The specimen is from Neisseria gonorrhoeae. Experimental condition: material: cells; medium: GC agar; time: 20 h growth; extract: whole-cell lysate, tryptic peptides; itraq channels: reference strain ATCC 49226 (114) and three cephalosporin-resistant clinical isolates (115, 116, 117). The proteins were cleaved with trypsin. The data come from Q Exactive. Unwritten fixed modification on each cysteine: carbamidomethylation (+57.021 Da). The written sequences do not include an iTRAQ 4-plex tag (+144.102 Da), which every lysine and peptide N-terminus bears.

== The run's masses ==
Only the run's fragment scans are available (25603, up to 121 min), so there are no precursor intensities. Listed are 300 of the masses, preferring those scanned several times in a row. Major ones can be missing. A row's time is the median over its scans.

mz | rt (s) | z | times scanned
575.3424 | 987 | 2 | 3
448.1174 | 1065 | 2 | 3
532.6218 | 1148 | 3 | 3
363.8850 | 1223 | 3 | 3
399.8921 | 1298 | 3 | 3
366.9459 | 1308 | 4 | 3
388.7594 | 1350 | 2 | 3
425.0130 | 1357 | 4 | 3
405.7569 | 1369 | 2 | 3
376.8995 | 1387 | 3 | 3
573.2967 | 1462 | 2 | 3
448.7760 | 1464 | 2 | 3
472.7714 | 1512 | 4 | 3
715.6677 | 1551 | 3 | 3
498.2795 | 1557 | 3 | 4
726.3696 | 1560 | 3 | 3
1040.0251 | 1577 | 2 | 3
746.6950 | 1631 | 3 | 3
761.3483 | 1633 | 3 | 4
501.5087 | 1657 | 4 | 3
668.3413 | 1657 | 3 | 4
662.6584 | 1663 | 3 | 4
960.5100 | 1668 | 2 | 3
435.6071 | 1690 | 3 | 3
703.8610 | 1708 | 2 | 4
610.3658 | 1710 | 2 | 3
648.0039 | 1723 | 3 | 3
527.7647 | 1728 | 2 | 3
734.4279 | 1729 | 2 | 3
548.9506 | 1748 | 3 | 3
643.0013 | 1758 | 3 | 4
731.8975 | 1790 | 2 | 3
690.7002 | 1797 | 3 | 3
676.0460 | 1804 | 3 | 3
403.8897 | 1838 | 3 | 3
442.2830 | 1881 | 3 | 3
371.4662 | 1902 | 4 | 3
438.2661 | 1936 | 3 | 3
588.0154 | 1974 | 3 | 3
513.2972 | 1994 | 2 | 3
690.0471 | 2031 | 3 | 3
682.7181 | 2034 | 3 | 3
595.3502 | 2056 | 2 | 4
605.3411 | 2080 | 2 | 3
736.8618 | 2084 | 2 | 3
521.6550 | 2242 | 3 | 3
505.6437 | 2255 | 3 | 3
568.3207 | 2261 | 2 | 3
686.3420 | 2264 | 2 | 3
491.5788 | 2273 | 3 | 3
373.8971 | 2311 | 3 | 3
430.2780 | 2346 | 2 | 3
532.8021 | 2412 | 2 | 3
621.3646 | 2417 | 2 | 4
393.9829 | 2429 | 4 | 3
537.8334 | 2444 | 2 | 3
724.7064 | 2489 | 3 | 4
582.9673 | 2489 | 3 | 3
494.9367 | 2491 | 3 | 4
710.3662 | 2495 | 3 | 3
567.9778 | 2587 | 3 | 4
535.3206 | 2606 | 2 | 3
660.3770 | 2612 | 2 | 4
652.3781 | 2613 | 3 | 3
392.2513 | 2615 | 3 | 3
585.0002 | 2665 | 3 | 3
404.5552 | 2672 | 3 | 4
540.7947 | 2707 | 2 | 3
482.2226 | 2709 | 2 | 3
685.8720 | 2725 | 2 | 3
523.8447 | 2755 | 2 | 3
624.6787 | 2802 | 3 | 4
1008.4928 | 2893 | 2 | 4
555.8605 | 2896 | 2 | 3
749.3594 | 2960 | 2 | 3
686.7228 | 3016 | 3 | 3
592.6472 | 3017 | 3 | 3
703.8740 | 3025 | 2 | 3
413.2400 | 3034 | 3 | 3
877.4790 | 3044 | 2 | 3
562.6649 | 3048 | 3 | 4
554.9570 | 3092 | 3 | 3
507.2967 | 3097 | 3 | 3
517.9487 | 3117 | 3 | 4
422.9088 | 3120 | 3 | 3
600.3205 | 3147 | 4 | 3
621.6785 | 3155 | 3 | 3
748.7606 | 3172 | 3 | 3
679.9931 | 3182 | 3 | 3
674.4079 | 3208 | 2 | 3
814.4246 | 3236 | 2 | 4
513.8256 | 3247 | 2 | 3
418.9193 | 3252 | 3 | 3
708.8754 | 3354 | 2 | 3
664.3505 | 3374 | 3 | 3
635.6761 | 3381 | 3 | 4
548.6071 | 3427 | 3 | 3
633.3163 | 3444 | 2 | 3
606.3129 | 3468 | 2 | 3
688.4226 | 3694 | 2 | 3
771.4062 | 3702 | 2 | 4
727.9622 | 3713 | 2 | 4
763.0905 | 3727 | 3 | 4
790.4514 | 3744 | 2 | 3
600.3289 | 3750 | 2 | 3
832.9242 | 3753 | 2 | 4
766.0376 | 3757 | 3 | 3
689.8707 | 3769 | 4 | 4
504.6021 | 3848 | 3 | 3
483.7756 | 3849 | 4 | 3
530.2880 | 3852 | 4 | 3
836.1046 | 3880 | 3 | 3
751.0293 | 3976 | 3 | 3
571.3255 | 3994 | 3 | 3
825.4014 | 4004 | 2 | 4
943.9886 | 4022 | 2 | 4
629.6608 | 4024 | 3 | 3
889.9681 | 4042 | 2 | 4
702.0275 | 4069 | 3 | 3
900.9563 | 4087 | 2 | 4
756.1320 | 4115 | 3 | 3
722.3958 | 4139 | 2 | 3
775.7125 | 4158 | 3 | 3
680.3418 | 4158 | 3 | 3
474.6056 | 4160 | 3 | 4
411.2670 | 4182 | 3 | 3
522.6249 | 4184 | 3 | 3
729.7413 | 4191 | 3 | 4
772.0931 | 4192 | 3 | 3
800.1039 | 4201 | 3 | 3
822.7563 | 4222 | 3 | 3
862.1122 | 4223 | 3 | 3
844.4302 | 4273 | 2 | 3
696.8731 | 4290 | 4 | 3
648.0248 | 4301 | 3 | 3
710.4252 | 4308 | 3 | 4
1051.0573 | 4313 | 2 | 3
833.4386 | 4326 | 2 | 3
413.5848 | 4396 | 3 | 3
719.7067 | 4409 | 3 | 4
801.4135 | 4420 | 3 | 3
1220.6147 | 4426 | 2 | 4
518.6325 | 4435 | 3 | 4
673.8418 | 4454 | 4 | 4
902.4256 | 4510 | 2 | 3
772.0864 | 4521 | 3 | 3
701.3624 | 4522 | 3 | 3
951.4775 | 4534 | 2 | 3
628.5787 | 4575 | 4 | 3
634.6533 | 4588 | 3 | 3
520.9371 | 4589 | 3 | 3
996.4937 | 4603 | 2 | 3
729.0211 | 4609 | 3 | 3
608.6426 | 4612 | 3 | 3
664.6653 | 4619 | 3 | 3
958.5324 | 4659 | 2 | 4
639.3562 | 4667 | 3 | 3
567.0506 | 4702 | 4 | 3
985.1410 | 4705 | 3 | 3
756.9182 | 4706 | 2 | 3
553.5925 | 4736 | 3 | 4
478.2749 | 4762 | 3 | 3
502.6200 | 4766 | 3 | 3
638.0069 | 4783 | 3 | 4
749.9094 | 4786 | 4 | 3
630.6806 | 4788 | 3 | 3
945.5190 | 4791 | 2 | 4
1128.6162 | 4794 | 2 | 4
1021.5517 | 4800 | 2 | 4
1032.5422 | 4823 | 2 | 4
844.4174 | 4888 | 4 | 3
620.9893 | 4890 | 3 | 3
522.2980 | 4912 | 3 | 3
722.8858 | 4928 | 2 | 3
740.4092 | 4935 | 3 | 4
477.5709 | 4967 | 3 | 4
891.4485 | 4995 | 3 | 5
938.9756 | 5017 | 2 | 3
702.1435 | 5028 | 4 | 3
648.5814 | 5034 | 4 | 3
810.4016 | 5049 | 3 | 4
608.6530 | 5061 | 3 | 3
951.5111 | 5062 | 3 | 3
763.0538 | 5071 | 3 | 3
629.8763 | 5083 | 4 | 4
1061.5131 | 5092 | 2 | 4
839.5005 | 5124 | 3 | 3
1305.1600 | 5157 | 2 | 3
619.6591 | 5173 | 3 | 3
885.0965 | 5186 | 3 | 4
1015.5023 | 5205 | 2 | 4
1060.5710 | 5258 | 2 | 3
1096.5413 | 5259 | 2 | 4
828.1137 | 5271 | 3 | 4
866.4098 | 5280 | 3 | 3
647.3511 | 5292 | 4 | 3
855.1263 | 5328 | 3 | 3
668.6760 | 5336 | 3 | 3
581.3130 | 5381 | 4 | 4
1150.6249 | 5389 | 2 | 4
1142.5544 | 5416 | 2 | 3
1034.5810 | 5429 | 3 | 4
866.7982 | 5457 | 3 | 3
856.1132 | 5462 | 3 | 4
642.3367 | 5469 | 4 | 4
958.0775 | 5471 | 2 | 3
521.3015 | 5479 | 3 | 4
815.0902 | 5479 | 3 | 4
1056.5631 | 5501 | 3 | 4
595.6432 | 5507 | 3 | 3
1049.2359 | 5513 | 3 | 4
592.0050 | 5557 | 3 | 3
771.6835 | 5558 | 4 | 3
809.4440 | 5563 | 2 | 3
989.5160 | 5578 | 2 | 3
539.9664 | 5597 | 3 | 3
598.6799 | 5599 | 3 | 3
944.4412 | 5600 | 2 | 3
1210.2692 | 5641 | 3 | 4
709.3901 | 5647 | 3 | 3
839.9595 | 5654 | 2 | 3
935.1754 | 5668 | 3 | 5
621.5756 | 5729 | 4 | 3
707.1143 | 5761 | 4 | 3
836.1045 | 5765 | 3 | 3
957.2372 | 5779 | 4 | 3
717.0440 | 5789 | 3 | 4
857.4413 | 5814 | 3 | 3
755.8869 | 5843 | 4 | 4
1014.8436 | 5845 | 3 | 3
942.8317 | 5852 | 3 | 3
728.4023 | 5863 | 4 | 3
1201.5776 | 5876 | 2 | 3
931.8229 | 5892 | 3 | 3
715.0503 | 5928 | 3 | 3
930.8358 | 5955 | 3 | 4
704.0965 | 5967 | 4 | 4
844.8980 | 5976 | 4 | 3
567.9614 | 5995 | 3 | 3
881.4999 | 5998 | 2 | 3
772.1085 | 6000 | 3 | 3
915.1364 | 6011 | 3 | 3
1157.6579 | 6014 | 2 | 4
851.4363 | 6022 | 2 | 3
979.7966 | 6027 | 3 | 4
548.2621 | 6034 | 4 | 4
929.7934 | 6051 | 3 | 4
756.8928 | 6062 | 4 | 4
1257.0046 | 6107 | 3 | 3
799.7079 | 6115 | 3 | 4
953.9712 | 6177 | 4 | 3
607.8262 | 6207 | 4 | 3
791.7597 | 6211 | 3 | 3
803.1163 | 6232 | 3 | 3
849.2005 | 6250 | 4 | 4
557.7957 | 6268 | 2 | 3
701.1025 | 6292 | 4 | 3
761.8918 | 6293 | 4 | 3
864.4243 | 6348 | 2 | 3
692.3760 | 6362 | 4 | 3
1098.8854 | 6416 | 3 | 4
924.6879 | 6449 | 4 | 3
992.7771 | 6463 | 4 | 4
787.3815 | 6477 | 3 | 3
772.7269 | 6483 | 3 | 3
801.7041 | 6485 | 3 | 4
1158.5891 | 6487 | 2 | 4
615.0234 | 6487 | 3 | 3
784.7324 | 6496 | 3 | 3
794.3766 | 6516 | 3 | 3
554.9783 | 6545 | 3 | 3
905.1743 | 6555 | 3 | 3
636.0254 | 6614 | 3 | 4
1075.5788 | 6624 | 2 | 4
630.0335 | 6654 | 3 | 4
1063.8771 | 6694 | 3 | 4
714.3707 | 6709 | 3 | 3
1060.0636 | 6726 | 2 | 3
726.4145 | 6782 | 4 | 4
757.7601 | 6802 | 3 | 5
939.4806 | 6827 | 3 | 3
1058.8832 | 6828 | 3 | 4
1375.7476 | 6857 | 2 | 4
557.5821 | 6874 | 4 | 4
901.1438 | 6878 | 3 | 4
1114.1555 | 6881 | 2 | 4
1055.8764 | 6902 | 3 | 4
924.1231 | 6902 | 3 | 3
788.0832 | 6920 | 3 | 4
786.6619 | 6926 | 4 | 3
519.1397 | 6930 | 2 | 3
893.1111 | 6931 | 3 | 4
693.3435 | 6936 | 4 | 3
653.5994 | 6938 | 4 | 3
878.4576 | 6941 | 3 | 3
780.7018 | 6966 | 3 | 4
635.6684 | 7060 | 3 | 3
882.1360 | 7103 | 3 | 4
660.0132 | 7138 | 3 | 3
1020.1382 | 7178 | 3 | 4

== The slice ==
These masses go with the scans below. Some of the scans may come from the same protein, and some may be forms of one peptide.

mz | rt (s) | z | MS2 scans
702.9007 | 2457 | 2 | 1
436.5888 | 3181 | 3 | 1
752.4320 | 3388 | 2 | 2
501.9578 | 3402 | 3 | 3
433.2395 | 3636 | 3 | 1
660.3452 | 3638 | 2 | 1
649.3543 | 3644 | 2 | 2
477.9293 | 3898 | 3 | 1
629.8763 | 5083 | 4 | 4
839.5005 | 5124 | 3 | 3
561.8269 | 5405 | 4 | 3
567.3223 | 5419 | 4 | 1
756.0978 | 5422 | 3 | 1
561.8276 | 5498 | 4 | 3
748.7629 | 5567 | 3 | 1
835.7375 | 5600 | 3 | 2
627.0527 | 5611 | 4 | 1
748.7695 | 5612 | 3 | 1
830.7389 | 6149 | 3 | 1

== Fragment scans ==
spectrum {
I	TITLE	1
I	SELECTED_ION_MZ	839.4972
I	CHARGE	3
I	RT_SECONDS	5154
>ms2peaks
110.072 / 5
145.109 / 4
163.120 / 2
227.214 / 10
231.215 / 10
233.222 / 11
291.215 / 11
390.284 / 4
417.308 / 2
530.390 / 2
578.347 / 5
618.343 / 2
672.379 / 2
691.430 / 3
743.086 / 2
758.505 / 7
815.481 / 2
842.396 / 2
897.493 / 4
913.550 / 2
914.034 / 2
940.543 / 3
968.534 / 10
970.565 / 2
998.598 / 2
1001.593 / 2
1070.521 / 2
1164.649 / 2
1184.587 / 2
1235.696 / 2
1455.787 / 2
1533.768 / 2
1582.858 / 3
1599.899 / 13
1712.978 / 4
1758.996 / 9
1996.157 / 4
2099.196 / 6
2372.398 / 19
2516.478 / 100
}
Match: KIIDEGGLVRDDIIIGMVK
Certainty: 99%
Runners-up: none in contention
Peak annotations: 291.215 y1, 390.284 y2, 578.347 y4, 691.430 y5, 815.481 y14 2+, 1758.996 y15, 417.308 b1, 530.390 b2, 758.505 b4, 1001.593 b7, 1599.899 b12, 1712.978 b13, 913.550 b14 2+, 1996.157 b16, 998.598 b16 2+, 1582.858 b12-NH3, 2516.478 precursor, 145.109 intact tag

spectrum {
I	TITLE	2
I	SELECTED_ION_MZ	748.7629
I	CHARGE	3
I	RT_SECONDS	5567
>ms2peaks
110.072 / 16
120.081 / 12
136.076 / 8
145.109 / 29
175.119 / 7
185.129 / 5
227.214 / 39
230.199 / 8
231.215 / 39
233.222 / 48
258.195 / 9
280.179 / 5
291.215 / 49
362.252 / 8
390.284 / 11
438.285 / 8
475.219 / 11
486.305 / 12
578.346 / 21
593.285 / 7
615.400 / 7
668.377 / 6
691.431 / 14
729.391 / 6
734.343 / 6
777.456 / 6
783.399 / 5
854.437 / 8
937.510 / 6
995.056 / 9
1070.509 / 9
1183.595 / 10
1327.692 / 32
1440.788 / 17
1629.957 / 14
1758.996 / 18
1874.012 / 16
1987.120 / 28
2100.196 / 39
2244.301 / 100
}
Compared with scan 1, the neutral mass is about 272.20 Da lighter. Recurring here: that scan's y1, y2, y4, y5 and y15. Shifted by that mass: scan 1's b2 to 258.195 (b1 here), b4 to 486.305 (b3 here), b7 to 729.391 (b6 here), b12 to 1327.692 (b11 here), b13 to 1440.788 (b12 here).
Match: IIDEGGLVRDDIIIGMVK
Certainty: 90%
Runners-up: none in contention
Peak annotations: 291.215 y1, 390.284 y2, 578.346 y4, 691.431 y5, 1629.957 y14, 1758.996 y15, 1874.012 y16, 937.510 y16 2+, 1987.120 y17, 258.195 b1, 486.305 b3, 729.391 b6, 1327.692 b11, 1440.788 b12, 230.199 a1, 2244.301 precursor, 145.109 intact tag

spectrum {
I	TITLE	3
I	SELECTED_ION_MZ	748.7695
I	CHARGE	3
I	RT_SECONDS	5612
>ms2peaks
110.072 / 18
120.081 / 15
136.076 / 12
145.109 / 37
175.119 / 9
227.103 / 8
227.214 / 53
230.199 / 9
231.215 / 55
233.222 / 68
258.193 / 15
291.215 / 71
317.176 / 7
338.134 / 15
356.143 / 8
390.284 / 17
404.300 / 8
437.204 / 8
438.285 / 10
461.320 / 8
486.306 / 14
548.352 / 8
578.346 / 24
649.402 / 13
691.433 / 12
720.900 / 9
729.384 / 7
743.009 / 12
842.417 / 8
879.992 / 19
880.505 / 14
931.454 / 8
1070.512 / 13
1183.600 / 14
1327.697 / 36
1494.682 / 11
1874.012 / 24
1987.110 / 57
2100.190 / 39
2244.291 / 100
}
The same precursor as scan 2. Shared peaks include that scan's b6, b11, y1, y2, y4, y5, y16 and y17.
Match: IIDEGGLVRDDIIIGMVK
Certainty: 99%
Runners-up: none in contention
Peak annotations: 291.215 y1, 390.284 y2, 578.346 y4, 691.433 y5, 879.992 y15 2+, 1874.012 y16, 1987.110 y17, 258.193 b1, 486.306 b3, 729.384 b6, 1327.697 b11, 720.900 b12 2+, 230.199 a1, 2244.291 precursor, 145.109 intact tag

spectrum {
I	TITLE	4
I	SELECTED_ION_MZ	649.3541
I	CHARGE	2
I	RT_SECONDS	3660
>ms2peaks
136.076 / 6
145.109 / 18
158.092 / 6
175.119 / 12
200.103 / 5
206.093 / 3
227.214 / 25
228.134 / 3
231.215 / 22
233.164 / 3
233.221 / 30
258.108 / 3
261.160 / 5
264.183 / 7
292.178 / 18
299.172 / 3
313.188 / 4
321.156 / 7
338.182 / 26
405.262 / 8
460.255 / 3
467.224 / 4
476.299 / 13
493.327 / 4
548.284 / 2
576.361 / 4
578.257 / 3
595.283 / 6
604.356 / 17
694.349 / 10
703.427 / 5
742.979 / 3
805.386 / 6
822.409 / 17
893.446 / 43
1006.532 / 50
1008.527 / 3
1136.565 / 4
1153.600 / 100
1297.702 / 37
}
Match: FLAQVQEYR
Certainty: 99%
Runners-up: none in contention
Peak annotations: 175.119 y1, 338.182 y2, 467.224 y3, 595.283 y4, 694.349 y5, 822.409 y6, 893.446 y7, 1006.532 y8, 292.178 b1, 405.262 b2, 476.299 b3, 604.356 b4, 703.427 b5, 158.092 y1-NH3, 321.156 y2-NH3, 578.257 y4-NH3, 805.386 y6-NH3, 264.183 a1, 576.361 a4, 1297.702 precursor, 200.103 internal AQ, 228.134 internal QV, 258.108 internal QE, 299.172 internal AQV, 313.188 internal LAQ, 136.076 immonium Y, 145.109 intact tag

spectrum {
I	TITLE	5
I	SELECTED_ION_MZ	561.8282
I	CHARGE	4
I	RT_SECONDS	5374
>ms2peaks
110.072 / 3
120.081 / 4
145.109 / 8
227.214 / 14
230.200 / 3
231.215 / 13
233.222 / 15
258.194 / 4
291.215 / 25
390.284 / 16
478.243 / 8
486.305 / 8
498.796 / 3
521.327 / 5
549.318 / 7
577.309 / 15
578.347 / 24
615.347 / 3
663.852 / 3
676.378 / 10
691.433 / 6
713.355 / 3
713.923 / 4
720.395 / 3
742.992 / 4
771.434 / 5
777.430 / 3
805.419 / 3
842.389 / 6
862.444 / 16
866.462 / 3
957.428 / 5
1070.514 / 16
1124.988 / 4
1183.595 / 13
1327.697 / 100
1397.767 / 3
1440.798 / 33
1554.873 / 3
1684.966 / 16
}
Same neutral mass as scan 3, in a different charge state, but 4 min earlier. The peaks in common include that scan's b1, b3, b11, y1, y2, y4 and y5.
Match: IIDEGGLVRDDIIIGMVK
Certainty: 99%
Runners-up: none in contention
Peak annotations: 291.215 y1, 390.284 y2, 521.327 y3, 578.347 y4, 691.433 y5, 258.194 b1, 486.305 b3, 615.347 b4, 549.318 b9 2+, 1327.697 b11, 1440.798 b12, 777.430 b13 2+, 230.200 a1, 145.109 intact tag

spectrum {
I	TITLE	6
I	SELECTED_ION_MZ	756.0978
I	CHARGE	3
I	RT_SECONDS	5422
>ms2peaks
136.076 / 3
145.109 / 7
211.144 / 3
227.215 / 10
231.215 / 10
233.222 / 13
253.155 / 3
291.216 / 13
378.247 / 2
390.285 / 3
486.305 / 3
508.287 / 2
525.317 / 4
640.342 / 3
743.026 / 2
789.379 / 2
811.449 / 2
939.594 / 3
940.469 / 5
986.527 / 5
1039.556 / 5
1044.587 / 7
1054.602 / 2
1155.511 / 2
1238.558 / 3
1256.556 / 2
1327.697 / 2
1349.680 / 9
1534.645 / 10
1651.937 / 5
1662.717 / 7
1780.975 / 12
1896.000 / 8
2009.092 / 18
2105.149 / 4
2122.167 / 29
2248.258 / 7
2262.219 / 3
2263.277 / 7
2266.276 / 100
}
Match: IIDEGGLVRDDIIIGMVK + a sodium ion in place of a proton (+21.982 Da) (site open)
Certainty: 40%
Runners-up: none in contention
Peak annotations: 291.216 y1, 390.285 y2, 1054.602 y8, 1651.937 y14, 1780.975 y15, 1896.000 y16, 2009.092 y17, 486.305 b3, 1349.680 b11, 2266.276 precursor, 145.109 intact tag

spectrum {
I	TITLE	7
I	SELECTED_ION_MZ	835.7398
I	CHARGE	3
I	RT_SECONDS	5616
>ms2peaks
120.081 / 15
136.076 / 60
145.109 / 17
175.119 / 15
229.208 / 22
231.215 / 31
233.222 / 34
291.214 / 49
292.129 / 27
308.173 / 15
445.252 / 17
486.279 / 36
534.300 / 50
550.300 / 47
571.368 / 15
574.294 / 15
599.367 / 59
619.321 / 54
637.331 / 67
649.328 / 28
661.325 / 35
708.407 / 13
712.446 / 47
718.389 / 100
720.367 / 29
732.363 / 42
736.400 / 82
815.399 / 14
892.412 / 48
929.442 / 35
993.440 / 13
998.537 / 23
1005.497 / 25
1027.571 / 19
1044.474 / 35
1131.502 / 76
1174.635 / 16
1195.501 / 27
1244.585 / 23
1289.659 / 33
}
Match: YLESVVYQALSDNM(ox)ASEQAAR
Certainty: 99%
Runners-up: none in contention
Peak annotations: 175.119 y1, 445.252 y4, 574.294 y5, 661.325 y6, 732.363 y7, 993.440 y9, 1195.501 y11, 308.173 b1, 550.300 b3, 637.331 b4, 736.400 b5, 998.537 b7, 815.399 y8-CH4SO, 929.442 y9-CH4SO, 1044.474 y10-CH4SO, 1131.502 y11-CH4SO, 1244.585 y12-CH4SO, 619.321 b4-H2O, 718.389 b5-H2O, 708.407 a5, 292.129 internal YQ, 136.076 immonium Y, 145.109 intact tag

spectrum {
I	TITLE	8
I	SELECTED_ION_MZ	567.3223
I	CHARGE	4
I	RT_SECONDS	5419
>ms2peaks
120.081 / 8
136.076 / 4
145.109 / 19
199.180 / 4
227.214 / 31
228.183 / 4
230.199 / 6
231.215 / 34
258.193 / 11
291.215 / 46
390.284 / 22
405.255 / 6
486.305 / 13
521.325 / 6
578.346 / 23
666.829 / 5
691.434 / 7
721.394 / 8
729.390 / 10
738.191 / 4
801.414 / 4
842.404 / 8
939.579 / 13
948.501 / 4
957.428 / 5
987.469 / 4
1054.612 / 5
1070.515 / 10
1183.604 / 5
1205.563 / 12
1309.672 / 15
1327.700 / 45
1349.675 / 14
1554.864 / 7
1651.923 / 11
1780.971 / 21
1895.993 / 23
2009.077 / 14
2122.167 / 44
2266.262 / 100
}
Against scan 3, the neutral mass is about 21.97 Da heavier. Recurring here: that scan's b1, b3, b6, y1, y2, y4 and y5. Shifted by that mass: scan 3's b11 to 1349.675, y16 to 1895.993, y17 to 2009.077.
Match: IIDEGGLVRDDIIIGMVK + a sodium ion in place of a proton (+21.982 Da) (site open)
Certainty: 90%
Runners-up: none in contention
Peak annotations: 291.215 y1, 390.284 y2, 521.325 y3, 578.346 y4, 691.434 y5, 1054.612 y8, 1651.923 y14, 1780.971 y15, 1895.993 y16, 948.501 y16 2+, 2009.077 y17, 258.193 b1, 486.305 b3, 729.390 b6, 1349.675 b11, 666.829 b11-NH3 2+, 230.199 a1, 2266.262 precursor, 145.109 intact tag

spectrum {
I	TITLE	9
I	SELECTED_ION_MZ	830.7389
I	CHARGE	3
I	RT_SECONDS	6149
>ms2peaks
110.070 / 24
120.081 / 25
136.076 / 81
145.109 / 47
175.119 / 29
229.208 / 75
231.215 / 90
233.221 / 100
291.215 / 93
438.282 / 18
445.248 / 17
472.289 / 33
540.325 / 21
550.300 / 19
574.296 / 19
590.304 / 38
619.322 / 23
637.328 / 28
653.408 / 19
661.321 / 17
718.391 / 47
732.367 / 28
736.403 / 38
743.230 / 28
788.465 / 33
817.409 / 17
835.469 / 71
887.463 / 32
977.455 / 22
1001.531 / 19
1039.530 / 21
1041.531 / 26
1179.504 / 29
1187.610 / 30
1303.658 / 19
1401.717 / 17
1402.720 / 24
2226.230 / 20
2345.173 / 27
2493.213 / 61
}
Match: YLESVVYQALSDNMASEQAAR at M+1
Certainty: 85%
Runners-up: YLESVVYQ(deam)ALSDNMASEQAAR (prob. 10%)
The 1 Da shift has two readings: isotope or deamidation.
Peak annotations for the leading candidate: 175.119 y1, 445.248 y4, 574.296 y5, 661.321 y6, 732.367 y7, 977.455 y9, 1179.504 y11, 550.300 b3, 637.328 b4, 736.403 b5, 835.469 b6, 619.322 b4-H2O, 718.391 b5-H2O, 136.076 immonium Y, 145.109 intact tag

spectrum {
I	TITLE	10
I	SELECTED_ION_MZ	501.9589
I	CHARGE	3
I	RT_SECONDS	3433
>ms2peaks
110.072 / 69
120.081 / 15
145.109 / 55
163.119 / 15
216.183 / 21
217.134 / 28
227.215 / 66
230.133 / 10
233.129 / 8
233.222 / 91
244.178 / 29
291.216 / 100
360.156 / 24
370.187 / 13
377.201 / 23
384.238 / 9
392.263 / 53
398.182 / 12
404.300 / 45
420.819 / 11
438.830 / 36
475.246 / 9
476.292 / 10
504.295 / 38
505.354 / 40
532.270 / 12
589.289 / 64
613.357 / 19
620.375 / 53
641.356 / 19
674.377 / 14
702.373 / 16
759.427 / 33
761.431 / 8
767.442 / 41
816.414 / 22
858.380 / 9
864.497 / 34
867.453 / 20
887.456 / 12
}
Match: GLCGGLNANVLK
Certainty: 99%
Runners-up: none in contention
Peak annotations: 291.216 y1, 404.300 y2, 475.246 b3, 532.270 b4, 589.289 b5, 702.373 b6, 816.414 b7, 887.456 b8, 674.377 a6, 145.109 intact tag

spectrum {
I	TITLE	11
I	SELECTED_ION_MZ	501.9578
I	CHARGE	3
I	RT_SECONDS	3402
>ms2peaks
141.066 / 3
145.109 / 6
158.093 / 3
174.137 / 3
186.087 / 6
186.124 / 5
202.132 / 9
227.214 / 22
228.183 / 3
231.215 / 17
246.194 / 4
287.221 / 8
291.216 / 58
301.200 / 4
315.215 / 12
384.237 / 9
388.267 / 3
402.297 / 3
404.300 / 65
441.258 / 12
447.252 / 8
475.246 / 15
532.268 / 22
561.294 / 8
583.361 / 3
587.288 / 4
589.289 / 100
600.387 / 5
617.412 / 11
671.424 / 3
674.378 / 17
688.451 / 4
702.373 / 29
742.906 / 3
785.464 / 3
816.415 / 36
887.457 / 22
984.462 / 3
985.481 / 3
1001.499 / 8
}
The same precursor as scan 10. Shared peaks include that scan's b3, b4, b5, b6, b7, b8, y1 and y2.
Match: GLCGGLNANVLK
Certainty: 99%
Runners-up: none in contention
Peak annotations: 291.216 y1, 404.300 y2, 617.412 y4, 688.451 y5, 202.132 b1, 315.215 b2, 475.246 b3, 532.268 b4, 589.289 b5, 702.373 b6, 816.415 b7, 887.457 b8, 1001.499 b9, 600.387 y4-NH3, 671.424 y5-NH3, 785.464 y6-NH3, 984.462 b9-NH3, 174.137 a1, 287.221 a2, 447.252 a3, 561.294 a5, 674.378 a6, 158.093 internal NA-CO, 186.087 internal NA, 145.109 intact tag

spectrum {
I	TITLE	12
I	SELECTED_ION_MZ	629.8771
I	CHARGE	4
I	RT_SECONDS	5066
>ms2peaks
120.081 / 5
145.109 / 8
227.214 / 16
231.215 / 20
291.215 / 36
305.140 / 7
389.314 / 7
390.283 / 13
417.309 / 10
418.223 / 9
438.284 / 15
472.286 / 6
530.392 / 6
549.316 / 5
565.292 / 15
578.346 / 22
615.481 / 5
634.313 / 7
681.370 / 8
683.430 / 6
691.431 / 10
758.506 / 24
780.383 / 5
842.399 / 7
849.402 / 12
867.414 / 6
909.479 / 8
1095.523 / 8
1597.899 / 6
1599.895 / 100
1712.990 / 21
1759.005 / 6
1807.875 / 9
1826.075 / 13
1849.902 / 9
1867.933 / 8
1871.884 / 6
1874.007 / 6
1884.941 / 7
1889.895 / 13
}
Same neutral mass as scan 1, in a different charge state. Recurring here: that scan's b4, b12, b13, y1, y2, y4, y5 and y15.
Match: KIIDEGGLVRDDIIIGMVK
Certainty: 99%
Runners-up: none in contention
Peak annotations: 291.215 y1, 390.283 y2, 578.346 y4, 691.431 y5, 1759.005 y15, 1874.007 y16, 417.309 b1, 530.392 b2, 758.506 b4, 1599.895 b12, 1712.990 b13, 1826.075 b14, 549.316 b8-NH3 2+, 389.314 a1, 615.481 a3, 145.109 intact tag
Apparently also in the isolation window: CLFSQSIDLNEFK/3 at m/z 630.33, with 418.223 b2, 438.284 y2, 565.292 b3, 681.370 y4, 780.383 b5, 867.414 b6, 909.479 y6, 1095.523 b8

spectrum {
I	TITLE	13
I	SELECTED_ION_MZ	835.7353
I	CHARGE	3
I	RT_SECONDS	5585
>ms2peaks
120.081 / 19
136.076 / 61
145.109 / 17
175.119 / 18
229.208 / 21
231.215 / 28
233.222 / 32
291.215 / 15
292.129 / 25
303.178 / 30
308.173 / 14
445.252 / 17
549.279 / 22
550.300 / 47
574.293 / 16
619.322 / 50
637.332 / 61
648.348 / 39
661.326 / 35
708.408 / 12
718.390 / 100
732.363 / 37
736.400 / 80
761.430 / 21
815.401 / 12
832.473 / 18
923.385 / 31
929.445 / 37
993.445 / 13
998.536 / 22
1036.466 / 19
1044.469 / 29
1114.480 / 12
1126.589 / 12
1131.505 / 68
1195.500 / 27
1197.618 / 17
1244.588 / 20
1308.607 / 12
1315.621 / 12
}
The same precursor as scan 7. The peaks in common include scan 7's b7, y1, y4, y5, y6, y7, y9 and y11.
Match: YLESVVYQALSDNM(ox)ASEQAAR
Certainty: 90%
Runners-up: none in contention
Peak annotations: 175.119 y1, 445.252 y4, 574.293 y5, 661.326 y6, 732.363 y7, 993.445 y9, 1195.500 y11, 308.173 b1, 550.300 b3, 637.332 b4, 736.400 b5, 998.536 b7, 1126.589 b8, 1197.618 b9, 815.401 y8-CH4SO, 929.445 y9-CH4SO, 1044.469 y10-CH4SO, 1131.505 y11-CH4SO, 1244.588 y12-CH4SO, 1315.621 y13-CH4SO, 619.322 b4-H2O, 718.390 b5-H2O, 708.408 a5, 292.129 internal YQ, 136.076 immonium Y, 145.109 intact tag

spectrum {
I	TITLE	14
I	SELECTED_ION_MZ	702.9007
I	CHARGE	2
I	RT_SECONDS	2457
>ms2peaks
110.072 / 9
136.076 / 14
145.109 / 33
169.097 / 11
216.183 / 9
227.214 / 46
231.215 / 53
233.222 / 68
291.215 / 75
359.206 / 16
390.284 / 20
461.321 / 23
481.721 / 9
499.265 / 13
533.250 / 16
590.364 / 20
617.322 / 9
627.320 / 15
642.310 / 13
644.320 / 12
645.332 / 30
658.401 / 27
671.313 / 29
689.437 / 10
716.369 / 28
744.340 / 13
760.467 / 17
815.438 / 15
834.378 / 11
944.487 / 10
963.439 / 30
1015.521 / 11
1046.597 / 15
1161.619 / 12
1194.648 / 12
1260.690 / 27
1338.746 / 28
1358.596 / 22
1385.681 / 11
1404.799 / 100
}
Match: VDGTQAVEAVK
Certainty: 99%
Runners-up: none in contention
Peak annotations: 291.215 y1, 390.284 y2, 461.321 y3, 590.364 y4, 689.437 y5, 760.467 y6, 1046.597 y9, 1161.619 y10, 359.206 b2, 645.332 b5, 716.369 b6, 815.438 b7, 944.487 b8, 1015.521 b9, 499.265 b4-H2O, 627.320 b5-H2O, 216.183 a1, 1404.799 precursor, 145.109 intact tag

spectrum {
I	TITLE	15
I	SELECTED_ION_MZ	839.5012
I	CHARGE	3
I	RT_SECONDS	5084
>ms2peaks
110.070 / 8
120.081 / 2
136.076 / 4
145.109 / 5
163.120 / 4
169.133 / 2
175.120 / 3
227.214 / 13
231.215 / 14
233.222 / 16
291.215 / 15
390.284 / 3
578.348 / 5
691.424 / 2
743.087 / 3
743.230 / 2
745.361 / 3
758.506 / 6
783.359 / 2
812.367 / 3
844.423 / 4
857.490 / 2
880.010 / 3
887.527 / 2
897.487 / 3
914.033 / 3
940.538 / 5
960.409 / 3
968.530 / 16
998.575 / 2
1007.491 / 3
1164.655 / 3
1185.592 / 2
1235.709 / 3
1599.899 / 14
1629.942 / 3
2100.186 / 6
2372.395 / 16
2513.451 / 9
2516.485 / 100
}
The same neutral mass as scan 12, at another charge and at about the same time. The peaks in common include scan 12's b4, b12, y1, y2, y4 and y5.
Match: KIIDEGGLVRDDIIIGMVK
Certainty: 99%
Runners-up: none in contention
Peak annotations: 291.215 y1, 390.284 y2, 578.348 y4, 691.424 y5, 1629.942 y14, 880.010 y15 2+, 2100.186 y18, 758.506 b4, 887.527 b5, 1599.899 b12, 998.575 b16 2+, 2516.485 precursor, 145.109 intact tag

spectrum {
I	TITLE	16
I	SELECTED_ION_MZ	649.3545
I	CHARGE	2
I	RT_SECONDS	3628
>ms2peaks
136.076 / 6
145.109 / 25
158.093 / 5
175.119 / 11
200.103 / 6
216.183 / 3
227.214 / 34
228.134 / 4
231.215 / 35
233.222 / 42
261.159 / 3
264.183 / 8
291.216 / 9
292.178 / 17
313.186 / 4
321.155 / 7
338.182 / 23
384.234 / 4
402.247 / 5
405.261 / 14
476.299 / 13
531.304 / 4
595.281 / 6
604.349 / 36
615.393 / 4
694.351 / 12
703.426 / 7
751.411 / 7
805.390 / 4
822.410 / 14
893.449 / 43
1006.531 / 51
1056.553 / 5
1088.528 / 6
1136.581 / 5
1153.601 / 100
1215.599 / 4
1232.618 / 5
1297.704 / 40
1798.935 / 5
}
Same precursor as scan 4. Recurring here: scan 4's b5, y1, y2, y4, y5, y6, y7 and y8.
Match: FLAQVQEYR
Certainty: 99%
Runners-up: none in contention
Peak annotations: 175.119 y1, 338.182 y2, 595.281 y4, 694.351 y5, 822.410 y6, 893.449 y7, 1006.531 y8, 292.178 b1, 405.261 b2, 476.299 b3, 703.426 b5, 158.093 y1-NH3, 321.155 y2-NH3, 805.390 y6-NH3, 264.183 a1, 1297.704 precursor, 200.103 internal AQ, 228.134 internal QV, 313.186 internal LAQ, 136.076 immonium Y, 145.109 intact tag

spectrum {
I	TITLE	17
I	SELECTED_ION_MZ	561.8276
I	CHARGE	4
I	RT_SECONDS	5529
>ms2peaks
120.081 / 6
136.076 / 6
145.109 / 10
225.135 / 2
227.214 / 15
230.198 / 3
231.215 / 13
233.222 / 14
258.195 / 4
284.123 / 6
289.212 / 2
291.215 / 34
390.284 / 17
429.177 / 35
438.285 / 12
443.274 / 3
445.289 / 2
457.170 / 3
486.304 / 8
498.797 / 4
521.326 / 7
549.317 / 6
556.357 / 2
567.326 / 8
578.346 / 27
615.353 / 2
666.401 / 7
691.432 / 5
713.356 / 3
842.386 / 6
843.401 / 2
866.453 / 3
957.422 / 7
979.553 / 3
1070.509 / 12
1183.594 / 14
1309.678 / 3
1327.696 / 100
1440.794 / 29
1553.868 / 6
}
Same precursor as scan 5, but 3 min later. Shared peaks include scan 5's b9 2+, b11, b12, y1, y2, y3, y4 and y5.
Match: IIDEGGLVRDDIIIGMVK
Certainty: 99%
Runners-up: none in contention
Peak annotations: 291.215 y1, 390.284 y2, 521.326 y3, 578.346 y4, 691.432 y5, 258.195 b1, 486.304 b3, 615.353 b4, 549.317 b9 2+, 1327.696 b11, 1440.794 b12, 1553.868 b13, 1309.678 b11-H2O, 230.198 a1, 145.109 intact tag

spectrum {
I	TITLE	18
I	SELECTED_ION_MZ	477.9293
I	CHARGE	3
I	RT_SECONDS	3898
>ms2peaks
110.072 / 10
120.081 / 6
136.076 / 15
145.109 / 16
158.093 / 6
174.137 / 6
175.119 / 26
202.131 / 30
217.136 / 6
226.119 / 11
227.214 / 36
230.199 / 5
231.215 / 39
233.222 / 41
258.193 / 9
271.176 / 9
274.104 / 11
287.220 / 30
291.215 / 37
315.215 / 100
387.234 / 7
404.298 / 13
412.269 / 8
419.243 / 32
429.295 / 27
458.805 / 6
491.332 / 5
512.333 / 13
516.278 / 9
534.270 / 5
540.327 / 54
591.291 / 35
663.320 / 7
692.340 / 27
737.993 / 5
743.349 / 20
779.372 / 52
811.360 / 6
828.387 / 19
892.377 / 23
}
Match: GIPQISTGDMLR
Certainty: 99%
Runners-up: none in contention
Peak annotations: 175.119 y1, 419.243 y3, 534.270 y4, 591.291 y5, 692.340 y6, 779.372 y7, 202.131 b1, 315.215 b2, 412.269 b3, 540.327 b4, 158.093 y1-NH3, 271.176 y2-NH3, 174.137 a1, 287.220 a2, 512.333 a4, 226.119 internal PQ, 274.104 internal TGD, 145.109 intact tag

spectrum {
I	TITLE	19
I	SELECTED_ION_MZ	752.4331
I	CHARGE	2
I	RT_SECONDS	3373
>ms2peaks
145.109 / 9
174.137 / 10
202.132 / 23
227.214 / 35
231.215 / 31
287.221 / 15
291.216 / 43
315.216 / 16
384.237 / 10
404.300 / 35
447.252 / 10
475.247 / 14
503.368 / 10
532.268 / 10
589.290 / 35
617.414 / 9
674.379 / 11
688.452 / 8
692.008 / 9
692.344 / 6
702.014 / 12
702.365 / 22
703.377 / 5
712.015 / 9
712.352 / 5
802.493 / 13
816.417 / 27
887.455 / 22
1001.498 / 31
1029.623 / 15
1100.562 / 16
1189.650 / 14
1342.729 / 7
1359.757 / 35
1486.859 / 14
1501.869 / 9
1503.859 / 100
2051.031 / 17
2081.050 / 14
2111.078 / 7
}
Same neutral mass as scan 11, at another charge and at about the same time. Recurring here: scan 11's b5, b7, b8, b9, y1, y2, y4 and y5.
Match: GLCGGLNANVLK
Certainty: 99%
Runners-up: none in contention
Peak annotations: 291.216 y1, 404.300 y2, 503.368 y3, 617.414 y4, 688.452 y5, 802.493 y6, 1029.623 y9, 1189.650 y10, 202.132 b1, 315.216 b2, 475.247 b3, 532.268 b4, 589.290 b5, 816.417 b7, 887.455 b8, 1001.498 b9, 1100.562 b10, 174.137 a1, 287.221 a2, 447.252 a3, 1503.859 precursor, 145.109 intact tag

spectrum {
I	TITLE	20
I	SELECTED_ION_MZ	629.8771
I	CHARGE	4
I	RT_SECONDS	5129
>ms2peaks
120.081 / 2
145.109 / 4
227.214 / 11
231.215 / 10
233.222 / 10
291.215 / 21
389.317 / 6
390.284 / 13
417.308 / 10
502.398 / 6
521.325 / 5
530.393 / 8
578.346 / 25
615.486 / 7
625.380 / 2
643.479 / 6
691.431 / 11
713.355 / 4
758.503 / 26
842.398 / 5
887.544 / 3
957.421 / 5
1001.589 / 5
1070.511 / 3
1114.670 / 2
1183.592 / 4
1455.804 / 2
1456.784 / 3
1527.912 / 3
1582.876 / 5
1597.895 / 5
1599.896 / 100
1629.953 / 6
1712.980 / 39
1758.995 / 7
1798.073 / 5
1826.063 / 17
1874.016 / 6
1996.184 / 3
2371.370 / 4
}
Same precursor as scan 12. Shared peaks include that scan's b13, b14, y1, y2, y4, y5, y15 and y16.
Match: KIIDEGGLVRDDIIIGMVK
Certainty: 99%
Runners-up: none in contention
Peak annotations: 291.215 y1, 390.284 y2, 521.325 y3, 578.346 y4, 691.431 y5, 1629.953 y14, 1758.995 y15, 1874.016 y16, 417.308 b1, 530.393 b2, 643.479 b3, 758.503 b4, 887.544 b5, 1001.589 b7, 1114.670 b8, 1599.896 b12, 1712.980 b13, 1826.063 b14, 1996.184 b16, 1582.876 b12-NH3, 502.398 a2, 615.486 a3, 1798.073 a14, 625.380 precursor-H2O 4+, 145.109 intact tag

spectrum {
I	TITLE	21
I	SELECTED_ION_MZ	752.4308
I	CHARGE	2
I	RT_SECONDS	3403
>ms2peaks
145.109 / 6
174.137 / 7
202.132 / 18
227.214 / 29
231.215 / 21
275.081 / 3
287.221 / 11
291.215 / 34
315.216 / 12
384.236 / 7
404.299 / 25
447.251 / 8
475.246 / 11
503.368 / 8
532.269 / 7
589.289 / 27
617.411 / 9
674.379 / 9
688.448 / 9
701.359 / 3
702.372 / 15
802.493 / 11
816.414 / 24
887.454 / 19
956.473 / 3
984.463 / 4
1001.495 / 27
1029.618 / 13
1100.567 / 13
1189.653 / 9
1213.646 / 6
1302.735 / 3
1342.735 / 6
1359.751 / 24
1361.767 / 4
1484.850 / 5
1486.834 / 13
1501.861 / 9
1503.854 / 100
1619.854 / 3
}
Same neutral mass as scan 11, at another charge and at about the same time. Recurring here: scan 11's b6, b7, b8, b9, y1, y2, y4 and y5.
Match: GLCGGLNANVLK
Certainty: 99%
Runners-up: none in contention
Peak annotations: 291.215 y1, 404.299 y2, 503.368 y3, 617.411 y4, 688.448 y5, 802.493 y6, 1029.618 y9, 1189.653 y10, 1302.735 y11, 202.132 b1, 315.216 b2, 475.246 b3, 532.269 b4, 589.289 b5, 702.372 b6, 816.414 b7, 887.454 b8, 1001.495 b9, 1100.567 b10, 1213.646 b11, 984.463 b9-NH3, 174.137 a1, 287.221 a2, 447.251 a3, 674.379 a6, 1503.854 precursor, 275.081 internal CGG, 145.109 intact tag

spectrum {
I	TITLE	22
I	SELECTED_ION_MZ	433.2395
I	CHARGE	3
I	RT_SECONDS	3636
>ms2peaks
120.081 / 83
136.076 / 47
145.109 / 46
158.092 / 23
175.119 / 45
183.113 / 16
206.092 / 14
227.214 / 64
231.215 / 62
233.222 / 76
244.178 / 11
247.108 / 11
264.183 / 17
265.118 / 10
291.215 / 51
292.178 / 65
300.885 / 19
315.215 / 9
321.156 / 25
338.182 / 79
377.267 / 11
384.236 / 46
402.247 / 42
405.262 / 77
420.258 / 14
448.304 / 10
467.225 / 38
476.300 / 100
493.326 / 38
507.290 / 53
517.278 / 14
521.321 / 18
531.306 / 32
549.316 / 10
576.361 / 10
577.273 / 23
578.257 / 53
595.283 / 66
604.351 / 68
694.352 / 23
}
The same neutral mass as scan 16, at another charge and at about the same time. Shared peaks include that scan's b1, b2, b3, y1, y2, y4 and y5.
Match: FLAQVQEYR
Certainty: 99%
Runners-up: none in contention
Peak annotations: 175.119 y1, 338.182 y2, 467.225 y3, 595.283 y4, 694.352 y5, 292.178 b1, 405.262 b2, 476.300 b3, 158.092 y1-NH3, 321.156 y2-NH3, 577.273 y4-H2O, 578.257 y4-NH3, 264.183 a1, 377.267 a2, 448.304 a3, 120.081 immonium F, 136.076 immonium Y, 145.109 intact tag

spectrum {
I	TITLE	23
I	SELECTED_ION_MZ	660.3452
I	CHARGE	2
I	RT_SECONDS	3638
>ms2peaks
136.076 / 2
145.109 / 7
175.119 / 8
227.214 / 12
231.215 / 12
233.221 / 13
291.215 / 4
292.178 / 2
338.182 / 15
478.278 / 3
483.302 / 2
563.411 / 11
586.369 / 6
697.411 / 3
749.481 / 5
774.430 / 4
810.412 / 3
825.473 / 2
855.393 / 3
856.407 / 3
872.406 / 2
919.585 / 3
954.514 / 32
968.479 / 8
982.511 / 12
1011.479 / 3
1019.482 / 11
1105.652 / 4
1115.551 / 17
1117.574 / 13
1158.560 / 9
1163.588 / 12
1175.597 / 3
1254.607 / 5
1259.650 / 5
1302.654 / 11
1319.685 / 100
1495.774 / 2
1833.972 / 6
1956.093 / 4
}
Match: FLAQVQEYR with a sodium ion in place of a proton (+21.982 Da) (unlocalised)
Certainty: 40%
Runners-up: none in contention
Peak annotations: 175.119 y1, 338.182 y2, 292.178 b1, 982.511 b7, 1011.479 y8-NH3, 954.514 a7, 1319.685 precursor, 136.076 immonium Y, 145.109 intact tag

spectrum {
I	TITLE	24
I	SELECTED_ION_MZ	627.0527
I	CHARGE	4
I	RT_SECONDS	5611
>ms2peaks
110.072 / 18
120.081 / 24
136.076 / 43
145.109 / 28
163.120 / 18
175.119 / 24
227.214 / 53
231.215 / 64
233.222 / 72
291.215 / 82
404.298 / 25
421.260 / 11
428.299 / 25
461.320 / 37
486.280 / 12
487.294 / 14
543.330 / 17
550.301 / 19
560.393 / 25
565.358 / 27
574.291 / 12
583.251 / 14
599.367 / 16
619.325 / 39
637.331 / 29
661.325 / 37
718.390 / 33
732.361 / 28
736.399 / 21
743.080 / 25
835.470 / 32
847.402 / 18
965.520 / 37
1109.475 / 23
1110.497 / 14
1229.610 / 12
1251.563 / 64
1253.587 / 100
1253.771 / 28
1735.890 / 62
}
The same neutral mass as scan 13, at another charge and at about the same time. Recurring here: that scan's b3, b4, b5, y1, y5, y6 and y7.
Match: YLESVVYQALSDNM(ox)ASEQAAR
Certainty: 90%
Runners-up: none in contention
Peak annotations: 175.119 y1, 574.291 y5, 661.325 y6, 732.361 y7, 421.260 b2, 550.301 b3, 637.331 b4, 736.399 b5, 835.470 b6, 619.325 b4-H2O, 718.390 b5-H2O, 136.076 immonium Y, 145.109 intact tag

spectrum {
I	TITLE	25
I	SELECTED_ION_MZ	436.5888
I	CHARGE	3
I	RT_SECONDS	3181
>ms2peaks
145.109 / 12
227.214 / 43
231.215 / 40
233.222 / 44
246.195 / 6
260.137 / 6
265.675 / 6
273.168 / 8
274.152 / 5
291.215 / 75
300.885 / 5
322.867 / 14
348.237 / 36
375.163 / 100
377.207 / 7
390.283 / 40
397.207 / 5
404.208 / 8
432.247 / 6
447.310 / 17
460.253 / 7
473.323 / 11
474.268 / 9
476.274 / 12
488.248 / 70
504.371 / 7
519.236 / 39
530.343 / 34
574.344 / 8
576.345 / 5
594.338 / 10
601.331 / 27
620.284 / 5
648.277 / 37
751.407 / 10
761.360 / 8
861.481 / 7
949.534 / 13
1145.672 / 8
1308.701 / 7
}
Match: DDIIIGM(ox)VK
Certainty: 99%
Runners-up: none in contention
Peak annotations: 291.215 y1, 390.283 y2, 594.338 y4, 260.137 b1, 375.163 b2, 488.248 b3, 601.331 b4, 473.323 y3-CH4SO, 530.343 y4-CH4SO, 460.253 a3, 145.109 intact tag

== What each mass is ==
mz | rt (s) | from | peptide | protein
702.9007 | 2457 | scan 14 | VDGTQAVEAVK | adk
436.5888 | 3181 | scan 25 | DDIIIGM(ox)VK | adk
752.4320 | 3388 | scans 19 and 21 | GLCGGLNANVLK | atpG
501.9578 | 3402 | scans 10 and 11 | GLCGGLNANVLK | atpG
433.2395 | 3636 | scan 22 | FLAQVQEYR | atpG
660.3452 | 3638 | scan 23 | FLAQVQEYR, carrying a sodium ion in place of a proton (+21.982 Da) at an undetermined site (only a guess) | atpG, if the peptide is right
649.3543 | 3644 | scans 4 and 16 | FLAQVQEYR | atpG
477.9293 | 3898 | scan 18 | GIPQISTGDMLR | adk
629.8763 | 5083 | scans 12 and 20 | KIIDEGGLVRDDIIIGMVK | adk
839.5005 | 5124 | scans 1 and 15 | KIIDEGGLVRDDIIIGMVK | adk
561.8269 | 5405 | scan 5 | IIDEGGLVRDDIIIGMVK | adk
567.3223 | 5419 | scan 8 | IIDEGGLVRDDIIIGMVK, carrying a sodium ion in place of a proton (+21.982 Da) at an undetermined site | adk
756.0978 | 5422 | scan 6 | IIDEGGLVRDDIIIGMVK with a sodium ion in place of a proton (+21.982 Da); the site is not settled (only a guess) | adk, if the peptide is right
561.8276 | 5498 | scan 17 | IIDEGGLVRDDIIIGMVK | adk
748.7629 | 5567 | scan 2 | IIDEGGLVRDDIIIGMVK | adk
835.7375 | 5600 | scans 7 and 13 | YLESVVYQALSDNM(ox)ASEQAAR | atpG
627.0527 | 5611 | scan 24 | YLESVVYQALSDNM(ox)ASEQAAR | atpG
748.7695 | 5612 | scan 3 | IIDEGGLVRDDIIIGMVK | adk
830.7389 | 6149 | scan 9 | YLESVVYQALSDNMASEQAAR at M+1 | atpG

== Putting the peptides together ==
- Scans 1, 2, 3, 5, 8, 12, 14, 15, 17, 18, 20 and 25: 5 peptides of Adenylate kinase (adk, P49979). These scans cover residues 25-36, 51-69 and 196-206 of its 215 residues. Scan 6 may belong here too.
- Scans 4, 7, 9, 10, 11, 13, 16, 19, 21, 22 and 24: 3 peptides of ATP synthase gamma chain (atpG, Q5F4Z1). These scans cover residues 87-98, 100-108 and 227-247 of its 291 residues. Scan 23 may belong here too.